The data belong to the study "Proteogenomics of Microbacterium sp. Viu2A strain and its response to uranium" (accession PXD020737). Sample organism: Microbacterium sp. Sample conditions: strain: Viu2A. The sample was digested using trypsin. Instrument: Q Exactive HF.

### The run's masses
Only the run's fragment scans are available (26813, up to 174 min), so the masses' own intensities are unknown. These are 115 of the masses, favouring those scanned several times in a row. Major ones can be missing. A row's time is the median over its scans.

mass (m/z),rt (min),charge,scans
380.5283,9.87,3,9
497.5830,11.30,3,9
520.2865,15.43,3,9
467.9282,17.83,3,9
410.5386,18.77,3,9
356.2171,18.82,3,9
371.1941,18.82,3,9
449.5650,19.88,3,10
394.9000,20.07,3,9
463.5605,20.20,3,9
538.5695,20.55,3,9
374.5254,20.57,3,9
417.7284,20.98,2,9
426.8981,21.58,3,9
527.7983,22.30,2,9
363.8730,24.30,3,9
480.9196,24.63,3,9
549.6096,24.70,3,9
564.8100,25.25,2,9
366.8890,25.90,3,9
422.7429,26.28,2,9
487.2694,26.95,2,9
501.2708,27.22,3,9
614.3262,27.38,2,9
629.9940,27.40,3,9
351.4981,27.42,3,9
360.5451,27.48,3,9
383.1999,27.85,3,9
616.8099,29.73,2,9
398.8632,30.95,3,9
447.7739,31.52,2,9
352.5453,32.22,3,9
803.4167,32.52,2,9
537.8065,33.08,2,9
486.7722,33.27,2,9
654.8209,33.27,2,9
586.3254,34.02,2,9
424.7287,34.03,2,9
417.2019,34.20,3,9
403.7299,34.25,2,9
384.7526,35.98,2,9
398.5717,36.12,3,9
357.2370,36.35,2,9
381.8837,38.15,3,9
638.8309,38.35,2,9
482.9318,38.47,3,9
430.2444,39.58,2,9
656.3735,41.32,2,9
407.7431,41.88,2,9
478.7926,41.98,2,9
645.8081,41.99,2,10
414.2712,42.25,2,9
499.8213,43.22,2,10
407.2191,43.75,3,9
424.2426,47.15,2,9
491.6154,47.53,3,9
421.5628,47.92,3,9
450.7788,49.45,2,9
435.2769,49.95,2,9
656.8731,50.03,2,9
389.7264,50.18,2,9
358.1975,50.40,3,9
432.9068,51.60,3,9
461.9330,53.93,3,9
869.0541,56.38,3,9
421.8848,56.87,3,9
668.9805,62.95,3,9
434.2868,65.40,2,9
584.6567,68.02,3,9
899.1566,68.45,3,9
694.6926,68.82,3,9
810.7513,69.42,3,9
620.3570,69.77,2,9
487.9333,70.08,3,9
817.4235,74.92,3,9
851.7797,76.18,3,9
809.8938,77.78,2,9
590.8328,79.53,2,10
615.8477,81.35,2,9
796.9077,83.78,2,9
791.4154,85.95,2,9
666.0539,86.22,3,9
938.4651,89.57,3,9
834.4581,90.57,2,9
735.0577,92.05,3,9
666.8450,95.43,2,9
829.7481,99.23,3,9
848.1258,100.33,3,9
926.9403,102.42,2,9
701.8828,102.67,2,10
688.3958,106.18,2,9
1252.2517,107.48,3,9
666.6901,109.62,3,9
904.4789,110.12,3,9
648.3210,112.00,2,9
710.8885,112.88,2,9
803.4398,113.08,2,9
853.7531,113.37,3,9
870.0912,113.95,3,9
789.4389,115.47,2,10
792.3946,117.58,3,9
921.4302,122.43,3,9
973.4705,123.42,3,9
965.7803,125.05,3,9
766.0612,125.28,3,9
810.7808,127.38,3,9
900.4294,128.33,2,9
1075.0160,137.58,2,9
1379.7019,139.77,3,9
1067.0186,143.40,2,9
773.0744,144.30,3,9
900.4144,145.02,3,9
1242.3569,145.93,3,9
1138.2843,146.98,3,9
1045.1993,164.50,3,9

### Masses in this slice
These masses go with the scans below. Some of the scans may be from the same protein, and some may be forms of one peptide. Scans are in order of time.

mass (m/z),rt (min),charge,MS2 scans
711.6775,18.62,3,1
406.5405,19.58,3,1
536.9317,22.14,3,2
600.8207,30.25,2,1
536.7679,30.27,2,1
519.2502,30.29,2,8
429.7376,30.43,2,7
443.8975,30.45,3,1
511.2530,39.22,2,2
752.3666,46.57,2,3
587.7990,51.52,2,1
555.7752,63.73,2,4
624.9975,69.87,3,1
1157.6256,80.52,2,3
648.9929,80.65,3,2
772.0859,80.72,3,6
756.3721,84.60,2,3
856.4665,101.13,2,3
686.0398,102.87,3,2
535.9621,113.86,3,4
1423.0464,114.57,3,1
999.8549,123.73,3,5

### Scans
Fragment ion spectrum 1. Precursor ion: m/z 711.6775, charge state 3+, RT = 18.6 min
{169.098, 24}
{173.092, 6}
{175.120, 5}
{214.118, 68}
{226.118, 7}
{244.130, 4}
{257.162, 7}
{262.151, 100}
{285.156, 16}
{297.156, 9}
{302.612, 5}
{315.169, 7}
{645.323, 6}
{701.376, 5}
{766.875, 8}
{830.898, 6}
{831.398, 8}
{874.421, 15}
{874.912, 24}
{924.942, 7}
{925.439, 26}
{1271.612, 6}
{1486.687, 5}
Peak annotations: no ion series assigned
Matches: unassigned

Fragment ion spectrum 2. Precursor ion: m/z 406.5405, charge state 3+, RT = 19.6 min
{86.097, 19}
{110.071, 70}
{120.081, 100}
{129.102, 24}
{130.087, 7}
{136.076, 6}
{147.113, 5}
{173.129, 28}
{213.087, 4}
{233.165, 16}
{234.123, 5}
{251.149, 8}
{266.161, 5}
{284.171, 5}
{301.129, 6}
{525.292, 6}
Peak annotations:
147.113,y1+
129.102,b2++
130.087,y1-NH3+
Matches:
- KKPNDDGSTQK, probability 45%

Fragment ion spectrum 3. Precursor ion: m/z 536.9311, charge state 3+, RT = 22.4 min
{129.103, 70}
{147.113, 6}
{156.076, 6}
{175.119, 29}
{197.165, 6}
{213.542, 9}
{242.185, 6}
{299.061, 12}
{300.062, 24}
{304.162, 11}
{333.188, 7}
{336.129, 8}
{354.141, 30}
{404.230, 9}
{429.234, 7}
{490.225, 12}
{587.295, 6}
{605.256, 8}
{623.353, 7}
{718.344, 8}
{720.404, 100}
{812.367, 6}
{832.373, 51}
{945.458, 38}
Peak annotations:
175.119,y1+
333.188,y3+
404.230,y4+
587.295,b5+
Matches:
- KTYGHVSDGM[Oxidation]IASAR, probability 90%

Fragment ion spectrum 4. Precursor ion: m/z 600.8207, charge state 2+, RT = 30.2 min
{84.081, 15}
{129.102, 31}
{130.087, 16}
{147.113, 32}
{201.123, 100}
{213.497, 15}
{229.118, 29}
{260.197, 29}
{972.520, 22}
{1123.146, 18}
Peak annotations:
147.113,y1+
260.197,y2+
972.520,y9+
229.118,b2+
129.102,y1-H2O+
130.087,y1-NH3+
201.123,a2+
84.081,K-NH3 immonium
Matches:
- DLNGAARNELK, probability 90%

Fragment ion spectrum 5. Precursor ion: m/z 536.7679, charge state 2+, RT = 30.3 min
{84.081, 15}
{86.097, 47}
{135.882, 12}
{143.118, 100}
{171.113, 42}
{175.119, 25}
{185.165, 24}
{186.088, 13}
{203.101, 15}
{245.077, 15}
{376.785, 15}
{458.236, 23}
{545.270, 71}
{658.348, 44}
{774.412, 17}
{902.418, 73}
Peak annotations:
175.119,y1+
458.236,y4+
545.270,y5+
658.348,y6+
902.418,y8+
171.113,b2+
143.118,a2+
245.077,int. DE
86.097,L/I immonium
Matches:
- AVDELSPGER, probability 99%

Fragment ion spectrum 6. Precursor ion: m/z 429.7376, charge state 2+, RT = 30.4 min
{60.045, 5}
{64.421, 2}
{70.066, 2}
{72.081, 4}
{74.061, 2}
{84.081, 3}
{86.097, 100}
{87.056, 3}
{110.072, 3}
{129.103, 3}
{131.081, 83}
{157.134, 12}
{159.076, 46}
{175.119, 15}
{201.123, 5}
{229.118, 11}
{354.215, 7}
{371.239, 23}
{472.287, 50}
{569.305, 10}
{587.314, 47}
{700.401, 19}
Peak annotations:
175.119,y1+
371.239,y3+
472.287,y4+
587.314,y5+
700.401,y6+
159.076,b2+
354.215,y3-NH3+
569.305,y5-H2O+
60.045,a1+
131.081,a2+
201.123,int. LD-CO
229.118,int. LD
70.066,P immonium
72.081,V immonium
74.061,T immonium
86.097,L/I immonium
Matches:
- SALDTPVR, probability 99%

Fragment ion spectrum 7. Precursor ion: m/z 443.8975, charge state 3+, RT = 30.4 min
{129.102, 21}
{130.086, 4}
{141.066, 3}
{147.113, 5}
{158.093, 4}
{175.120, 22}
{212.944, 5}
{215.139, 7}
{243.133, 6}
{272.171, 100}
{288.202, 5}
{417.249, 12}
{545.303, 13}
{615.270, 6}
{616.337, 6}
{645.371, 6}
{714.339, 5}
Peak annotations:
175.120,y1+
288.202,y2+
417.249,y3+
545.303,y4+
616.337,y5+
615.270,b6+
714.339,b7+
158.093,a2+
Matches:
- ANAKDDVAQELR, probability 99%

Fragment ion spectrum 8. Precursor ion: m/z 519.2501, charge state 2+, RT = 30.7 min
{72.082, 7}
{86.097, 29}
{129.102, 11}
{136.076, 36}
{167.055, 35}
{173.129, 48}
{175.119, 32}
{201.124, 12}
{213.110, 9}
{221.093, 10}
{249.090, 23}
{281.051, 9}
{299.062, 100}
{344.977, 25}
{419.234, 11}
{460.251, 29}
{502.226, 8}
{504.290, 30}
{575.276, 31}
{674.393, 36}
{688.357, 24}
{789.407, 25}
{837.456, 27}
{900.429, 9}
Peak annotations:
175.119,y1+
460.251,y4+
575.276,y5+
688.357,y6+
789.407,y7+
249.090,b2+
221.093,a2+
72.082,V immonium
86.097,L/I immonium
Matches:
- M[Oxidation]TTLDGVER, probability 99%

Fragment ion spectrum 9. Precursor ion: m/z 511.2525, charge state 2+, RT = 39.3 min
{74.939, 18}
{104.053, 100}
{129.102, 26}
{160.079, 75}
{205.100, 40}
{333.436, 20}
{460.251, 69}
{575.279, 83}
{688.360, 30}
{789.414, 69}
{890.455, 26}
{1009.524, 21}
Against scan 8, this peptide measures about 16.00 Da lighter. Shared peaks include scan 8's y4+, y5+, y6+ and y7+.
Peak annotations:
460.251,y4+
575.279,y5+
688.360,y6+
789.414,y7+
890.455,y8+
205.100,a2+
104.053,M immonium
Matches:
- MTTLDGVER, probability 99%

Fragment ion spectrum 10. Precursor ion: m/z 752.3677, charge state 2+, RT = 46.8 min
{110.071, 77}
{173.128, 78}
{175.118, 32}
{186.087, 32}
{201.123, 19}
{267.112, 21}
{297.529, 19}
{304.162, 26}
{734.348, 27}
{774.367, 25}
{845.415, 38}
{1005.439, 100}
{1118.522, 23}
Peak annotations:
175.118,y1+
304.162,y2+
774.367,y7+
845.415,y8+
1005.439,y9+
1118.522,y10+
201.123,b2+
173.128,a2+
186.087,int. GQ
Matches:
- TVGQIC[Carbamidomethyl]AANGIDER, probability 99%

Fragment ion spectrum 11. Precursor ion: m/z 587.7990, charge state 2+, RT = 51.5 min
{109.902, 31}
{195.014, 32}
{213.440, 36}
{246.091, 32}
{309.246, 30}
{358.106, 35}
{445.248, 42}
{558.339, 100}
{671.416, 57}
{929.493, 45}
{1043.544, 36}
Peak annotations:
445.248,y4+
558.339,y5+
671.416,y6+
929.493,y8+
1043.544,y9+
246.091,b2+
358.106,b3-NH3+
Matches:
- MNEELLAQAR, probability 99%

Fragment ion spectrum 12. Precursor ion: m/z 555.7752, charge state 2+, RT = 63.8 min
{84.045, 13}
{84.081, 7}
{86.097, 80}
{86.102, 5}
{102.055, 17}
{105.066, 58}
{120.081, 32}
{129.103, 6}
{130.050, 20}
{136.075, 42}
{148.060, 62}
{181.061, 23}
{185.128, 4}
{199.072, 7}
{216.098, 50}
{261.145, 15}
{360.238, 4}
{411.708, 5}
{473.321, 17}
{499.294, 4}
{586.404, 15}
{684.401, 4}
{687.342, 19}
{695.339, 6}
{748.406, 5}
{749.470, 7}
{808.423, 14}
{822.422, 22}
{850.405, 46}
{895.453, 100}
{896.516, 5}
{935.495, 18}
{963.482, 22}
Peak annotations:
148.060,y1+
261.145,y2+
695.339,y5+
808.423,y6+
895.453,y7+
216.098,b2+
687.342,b6+
850.405,b7+
963.482,b8+
130.050,y1-H2O+
199.072,b2-NH3+
935.495,a8+
84.045,E-H2O immonium
86.097,L/I immonium
102.055,E immonium
136.075,Y immonium
Matches:
- SQSLRDYLE, probability 99%

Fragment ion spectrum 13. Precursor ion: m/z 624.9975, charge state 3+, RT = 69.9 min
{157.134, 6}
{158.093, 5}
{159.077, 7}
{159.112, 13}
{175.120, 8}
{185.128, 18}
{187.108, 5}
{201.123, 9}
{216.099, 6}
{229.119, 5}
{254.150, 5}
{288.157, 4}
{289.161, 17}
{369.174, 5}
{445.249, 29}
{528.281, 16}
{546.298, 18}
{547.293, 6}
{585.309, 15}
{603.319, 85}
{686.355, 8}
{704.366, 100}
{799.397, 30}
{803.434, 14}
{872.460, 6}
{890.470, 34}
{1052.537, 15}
Peak annotations:
175.120,y1+
289.161,y3+
445.249,y5+
546.298,y6+
603.319,y7+
704.366,y8+
803.434,y9+
890.470,y10+
185.128,b2+
528.281,b5+
585.309,b6+
799.397,b8+
158.093,y1-NH3+
686.355,y8-H2O+
872.460,y10-H2O+
254.150,b3-H2O+
1052.537,b11-H2O+
157.134,a2+
159.077,int. AS
159.112,int. SV-CO
187.108,int. SV
201.123,int. VT
216.099,int. SQ
229.119,int. DL
288.157,int. SVT
Matches:
- LASQQGVDLASVTGTGVGGR, probability 99%

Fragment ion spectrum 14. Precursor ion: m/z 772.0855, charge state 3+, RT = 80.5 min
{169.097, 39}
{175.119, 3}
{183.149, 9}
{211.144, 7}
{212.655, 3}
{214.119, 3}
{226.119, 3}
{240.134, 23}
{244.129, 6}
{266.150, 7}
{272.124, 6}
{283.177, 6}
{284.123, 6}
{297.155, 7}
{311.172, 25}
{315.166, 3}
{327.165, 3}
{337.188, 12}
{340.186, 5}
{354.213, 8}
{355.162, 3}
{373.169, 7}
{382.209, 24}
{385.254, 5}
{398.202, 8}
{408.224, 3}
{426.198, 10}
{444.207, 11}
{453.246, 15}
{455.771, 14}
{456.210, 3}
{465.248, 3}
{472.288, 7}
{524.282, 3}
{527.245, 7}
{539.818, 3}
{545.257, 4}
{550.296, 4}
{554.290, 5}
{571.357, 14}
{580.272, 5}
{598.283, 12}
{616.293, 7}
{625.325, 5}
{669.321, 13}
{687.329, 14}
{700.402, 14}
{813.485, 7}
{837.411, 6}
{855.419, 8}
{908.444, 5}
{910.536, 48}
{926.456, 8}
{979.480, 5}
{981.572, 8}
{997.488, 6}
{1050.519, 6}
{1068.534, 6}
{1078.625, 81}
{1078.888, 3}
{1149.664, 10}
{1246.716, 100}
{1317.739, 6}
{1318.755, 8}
Peak annotations:
175.119,y1+
385.254,y3+
472.288,y4+
571.357,y5+
700.402,y6+
813.485,y7+
910.536,y8+
455.771,y8++
981.572,y9+
1078.625,y10+
539.818,y10++
1149.664,y11+
1246.716,y12+
1317.739,y13+
272.124,b3+
373.169,b4+
444.207,b5+
545.257,b6+
616.293,b7+
687.329,b8+
855.419,b10+
926.456,b11+
997.488,b12+
1068.534,b13+
355.162,b4-H2O+
426.198,b5-H2O+
527.245,b6-H2O+
598.283,b7-H2O+
669.321,b8-H2O+
837.411,b10-H2O+
908.444,b11-H2O+
979.480,b12-H2O+
1050.519,b13-H2O+
244.129,a3+
169.097,int. AP
183.149,int. PL-CO
211.144,int. PL
214.119,int. AAA
240.134,int. AAP
266.150,int. PAP
311.172,int. AAPA
315.166,int. ATAA
337.188,int. APAP
340.186,int. PLE
382.209,int. PAAAA
Matches:
- AAETATAAPAAAAPAPAPLEVSPLR, probability 99%

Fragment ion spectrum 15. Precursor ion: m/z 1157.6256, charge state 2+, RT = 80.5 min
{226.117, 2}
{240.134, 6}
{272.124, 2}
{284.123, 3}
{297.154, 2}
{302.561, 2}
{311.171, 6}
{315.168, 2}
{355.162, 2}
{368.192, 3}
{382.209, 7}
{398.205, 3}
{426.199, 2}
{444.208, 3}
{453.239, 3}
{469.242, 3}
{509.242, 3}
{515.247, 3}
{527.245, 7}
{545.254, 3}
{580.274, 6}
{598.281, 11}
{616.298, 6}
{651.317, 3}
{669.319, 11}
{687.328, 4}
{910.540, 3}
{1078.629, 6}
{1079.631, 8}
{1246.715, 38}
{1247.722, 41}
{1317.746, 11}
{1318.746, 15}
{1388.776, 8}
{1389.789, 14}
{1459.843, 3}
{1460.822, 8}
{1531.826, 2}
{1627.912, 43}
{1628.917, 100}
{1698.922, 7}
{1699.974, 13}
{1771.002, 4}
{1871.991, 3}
The same neutral mass as scan 14, at another charge and at about the same time. Shared peaks include scan 14's b5+, b6+, b7+, b8+, y8+, y10+, y12+ and y13+.
Peak annotations:
910.540,y8+
1078.629,y10+
1246.715,y12+
1317.746,y13+
1388.776,y14+
1459.843,y15+
1627.912,y17+
1698.922,y18+
272.124,b3+
444.208,b5+
545.254,b6+
616.298,b7+
687.328,b8+
355.162,b4-H2O+
426.199,b5-H2O+
527.245,b6-H2O+
598.281,b7-H2O+
669.319,b8-H2O+
240.134,int. AAP
311.171,int. AAPA
315.168,int. ATAA
382.209,int. PAAAA
1079.631,y10+ isotope
1247.722,y12+ isotope
1318.746,y13+ isotope
Matches:
- AAETATAAPAAAAPAPAPLEVSPLR, probability 90%

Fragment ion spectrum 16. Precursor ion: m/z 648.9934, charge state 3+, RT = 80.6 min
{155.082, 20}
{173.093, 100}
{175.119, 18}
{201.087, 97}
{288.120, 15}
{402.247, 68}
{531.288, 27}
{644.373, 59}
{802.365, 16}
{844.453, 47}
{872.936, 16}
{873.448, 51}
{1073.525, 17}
Peak annotations:
175.119,y1+
402.247,y4+
531.288,y5+
644.373,y6+
844.453,y8+
872.936,y17++
201.087,b2+
288.120,b3+
802.365,b8+
173.093,a2+
Matches:
- AESAESAREAVAELEAGVR, probability 90%

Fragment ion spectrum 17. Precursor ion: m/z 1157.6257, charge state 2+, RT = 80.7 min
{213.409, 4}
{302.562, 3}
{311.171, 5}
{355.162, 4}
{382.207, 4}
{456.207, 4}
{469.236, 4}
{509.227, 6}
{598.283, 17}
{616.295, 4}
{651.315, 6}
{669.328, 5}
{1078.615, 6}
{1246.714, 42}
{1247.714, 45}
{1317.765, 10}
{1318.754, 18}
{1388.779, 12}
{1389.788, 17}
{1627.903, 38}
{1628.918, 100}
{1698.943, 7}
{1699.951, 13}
Same precursor as scan 15 and at about the same time. Shared peaks include that scan's b7+, y10+, y12+, y13+, y14+, y17+ and y18+.
Peak annotations:
1078.615,y10+
1246.714,y12+
1317.765,y13+
1388.779,y14+
1627.903,y17+
1698.943,y18+
616.295,b7+
355.162,b4-H2O+
598.283,b7-H2O+
669.328,b8-H2O+
311.171,int. AAPA
382.207,int. PAAAA
1247.714,y12+ isotope
1389.788,y14+ isotope
1699.951,y18+ isotope
Matches:
- AAETATAAPAAAAPAPAPLEVSPLR, probability 90%

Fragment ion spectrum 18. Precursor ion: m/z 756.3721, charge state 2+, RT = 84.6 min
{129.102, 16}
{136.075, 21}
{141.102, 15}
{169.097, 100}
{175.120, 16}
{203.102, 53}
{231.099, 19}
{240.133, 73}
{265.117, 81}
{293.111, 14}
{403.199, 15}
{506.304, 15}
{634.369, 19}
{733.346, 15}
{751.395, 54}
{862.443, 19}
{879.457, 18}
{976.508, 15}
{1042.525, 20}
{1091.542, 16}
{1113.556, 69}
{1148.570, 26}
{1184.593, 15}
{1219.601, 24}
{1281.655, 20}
Peak annotations:
751.395,y7+
879.457,y8+
1042.525,y9+
1113.556,y10+
1184.593,y11+
1281.655,y12+
231.099,b2+
129.102,y1-H2O+
862.443,y8-NH3+
203.102,a2+
141.102,int. PA-CO
169.097,int. PA
240.133,int. PAA
403.199,int. PAAY
136.075,Y immonium
Matches:
- TEPAAYQALDAFSK, probability 90%

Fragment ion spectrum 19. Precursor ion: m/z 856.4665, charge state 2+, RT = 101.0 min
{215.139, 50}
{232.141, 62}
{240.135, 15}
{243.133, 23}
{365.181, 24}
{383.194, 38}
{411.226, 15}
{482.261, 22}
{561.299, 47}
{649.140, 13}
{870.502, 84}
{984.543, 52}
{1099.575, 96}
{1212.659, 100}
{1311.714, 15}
Peak annotations:
232.141,y2+
561.299,y5+
870.502,y8+
984.543,y9+
1099.575,y10+
1212.659,y11+
1311.714,y12+
243.133,b2+
383.194,b4-H2O+
482.261,b5-H2O+
215.139,a2+
Matches:
- ELASVIDNPVITLDGR, probability 99%

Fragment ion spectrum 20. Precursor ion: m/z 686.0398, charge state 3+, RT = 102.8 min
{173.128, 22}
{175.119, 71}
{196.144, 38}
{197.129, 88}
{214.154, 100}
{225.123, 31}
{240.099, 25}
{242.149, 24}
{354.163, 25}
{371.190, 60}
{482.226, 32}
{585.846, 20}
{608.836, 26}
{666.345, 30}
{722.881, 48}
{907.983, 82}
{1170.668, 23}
Peak annotations:
175.119,y1+
608.836,y11++
666.345,y12++
722.881,y13++
907.983,y16++
242.149,b2+
371.190,b3+
225.123,b2-NH3+
354.163,b3-NH3+
482.226,b4-NH3+
214.154,a2+
Matches:
- QLEQLLDSLSEREAGVIR, probability 90%

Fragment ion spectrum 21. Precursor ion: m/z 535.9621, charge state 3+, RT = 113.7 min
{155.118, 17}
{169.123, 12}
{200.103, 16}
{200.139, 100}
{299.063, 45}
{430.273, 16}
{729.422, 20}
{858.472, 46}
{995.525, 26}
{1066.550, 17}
Peak annotations:
430.273,y4+
729.422,y7+
858.472,y8+
995.525,y9+
1066.550,y10+
200.139,a2+
200.103,int. AQ
Matches:
- NIAQIAHEIADLAAR, probability 90%

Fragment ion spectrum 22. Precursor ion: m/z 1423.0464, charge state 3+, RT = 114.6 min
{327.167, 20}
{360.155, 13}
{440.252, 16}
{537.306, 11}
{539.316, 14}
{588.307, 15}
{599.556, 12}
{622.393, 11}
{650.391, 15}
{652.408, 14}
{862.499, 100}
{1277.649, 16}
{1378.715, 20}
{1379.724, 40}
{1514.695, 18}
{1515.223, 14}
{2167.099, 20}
Peak annotations:
862.499,y7+
1277.649,y12+
1378.715,y13+
2167.099,y20+
1514.695,y28++
588.307,b5+
360.155,b3-H2O+
539.316,int. PTGAIV
Matches:
- FTEPLPTGAIVISSNDDEDVPVYSTQITGATADPVKDYLK, probability 60%

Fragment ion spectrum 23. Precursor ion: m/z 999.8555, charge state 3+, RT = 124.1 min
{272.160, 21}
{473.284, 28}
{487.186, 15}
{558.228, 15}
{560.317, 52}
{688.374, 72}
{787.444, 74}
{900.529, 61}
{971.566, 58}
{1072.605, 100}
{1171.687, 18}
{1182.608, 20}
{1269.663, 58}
Peak annotations:
473.284,y5+
560.317,y6+
688.374,y7+
787.444,y8+
900.529,y9+
971.566,y10+
1072.605,y11+
1171.687,y12+
272.160,b3+
1269.663,b13+
487.186,int. PEME
558.228,int. PEMEA
Matches:
- TVAAGPGPDRFLSPEMEAVTALVQSGAVAR, probability 90%

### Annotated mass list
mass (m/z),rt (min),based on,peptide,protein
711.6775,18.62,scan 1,unknown,-
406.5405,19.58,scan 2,KKPNDDGSTQK (only a guess),"Mechanosensitive ion channel (A0AAD4A017), if the peptide is right"
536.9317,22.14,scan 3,KTYGHVSDGM[Oxidation]IASAR,pheT
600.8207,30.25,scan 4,DLNGAARNELK,Primosomal protein (A0AAJ5VDH8)
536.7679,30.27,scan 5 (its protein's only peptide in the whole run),AVDELSPGER,ABC-F family ATP-binding cassette domain-containing protein (A0AAJ5SI41) (rests on one peptide)
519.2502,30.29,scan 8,M[Oxidation]TTLDGVER,pheT
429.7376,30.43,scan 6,SALDTPVR,Primosomal protein (A0AAJ5VDH8)
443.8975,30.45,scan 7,ANAKDDVAQELR,Mechanosensitive ion channel (A0AAD4A017)
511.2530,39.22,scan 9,MTTLDGVER,pheT
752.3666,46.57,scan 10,TVGQIC[Carbamidomethyl]AANGIDER,Carboxymuconolactone decarboxylase family protein (A0AAJ5SM16)
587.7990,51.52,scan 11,MNEELLAQAR,Phospho-sugar mutase (A0AAD3ZYJ1)
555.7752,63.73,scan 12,SQSLRDYLE,RNA polymerase sigma factor (A0ACD4BAZ8)
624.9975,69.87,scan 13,LASQQGVDLASVTGTGVGGR,Dihydrolipoamide acetyltransferase component of pyruvate dehydrogenase complex (A0A4Y4BAF7)
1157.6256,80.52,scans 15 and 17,AAETATAAPAAAAPAPAPLEVSPLR,Dihydrolipoamide acetyltransferase component of pyruvate dehydrogenase complex (A0A4Y4BAF7)
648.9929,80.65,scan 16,AESAESAREAVAELEAGVR,Phospho-sugar mutase (A0AAD3ZYJ1)
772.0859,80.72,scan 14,AAETATAAPAAAAPAPAPLEVSPLR,Dihydrolipoamide acetyltransferase component of pyruvate dehydrogenase complex (A0A4Y4BAF7)
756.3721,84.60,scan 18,TEPAAYQALDAFSK,Carboxymuconolactone decarboxylase family protein (A0AAJ5SM16)
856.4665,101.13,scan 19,ELASVIDNPVITLDGR,hutH
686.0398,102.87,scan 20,QLEQLLDSLSEREAGVIR,RNA polymerase sigma factor (A0ACD4BAZ8)
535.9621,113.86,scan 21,NIAQIAHEIADLAAR,Dihydrolipoamide acetyltransferase component of pyruvate dehydrogenase complex (A0A4Y4BAF7)
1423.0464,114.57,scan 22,FTEPLPTGAIVISSNDDEDVPVYSTQITGATADPVKDYLK (uncertain),"RNA polymerase sigma factor (A0ACD4BAZ8), if the peptide is right"
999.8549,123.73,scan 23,TVAAGPGPDRFLSPEMEAVTALVQSGAVAR,hutH

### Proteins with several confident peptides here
- Scans 3, 8 and 9: 2 peptides of Phenylalanine--tRNA ligase beta subunit (pheT, A0AAD3X3G0, Microbacterium maritypicum). These scans cover residues 114-128 and 302-310 of its 836 residues.
- Scans 4 and 6: 2 peptides of Primosomal protein (PWF71_06030, A0AAJ5VDH8, Microbacterium maritypicum). These scans cover residues 349-359 and 464-471 of its 631 residues.
- Scans 10 and 18: 2 peptides of Carboxymuconolactone decarboxylase family protein (PWF71_10350, A0AAJ5SM16, Microbacterium maritypicum). These scans cover residues 11-38 of its 158 residues.
- Scans 11 and 16: 2 peptides of Phospho-sugar mutase (F6W70_15245, A0AAD3ZYJ1, Microbacterium maritypicum). These scans cover residues 1-10 and 531-549 of its 556 residues.
- Scans 12 and 20: 2 peptides of RNA polymerase sigma factor (NMQ05_08380, A0ACD4BAZ8, Microbacterium maritypicum). These scans cover residues 343-360 and 404-412 of its 412 residues. Scan 22 may belong here too.
- Scans 13, 14, 15, 17 and 21: 3 peptides of Dihydrolipoamide acetyltransferase component of pyruvate dehydrogenase complex (MLI01_19820, A0A4Y4BAF7, Microbacterium maritypicum). These scans cover residues 301-320, 329-353 and 469-483 of its 588 residues.
- Scans 19 and 23: 2 peptides of Histidine ammonia-lyase (hutH, A0AAD3ZXZ2, Microbacterium maritypicum). These scans cover residues 312-327 and 476-505 of its 513 residues.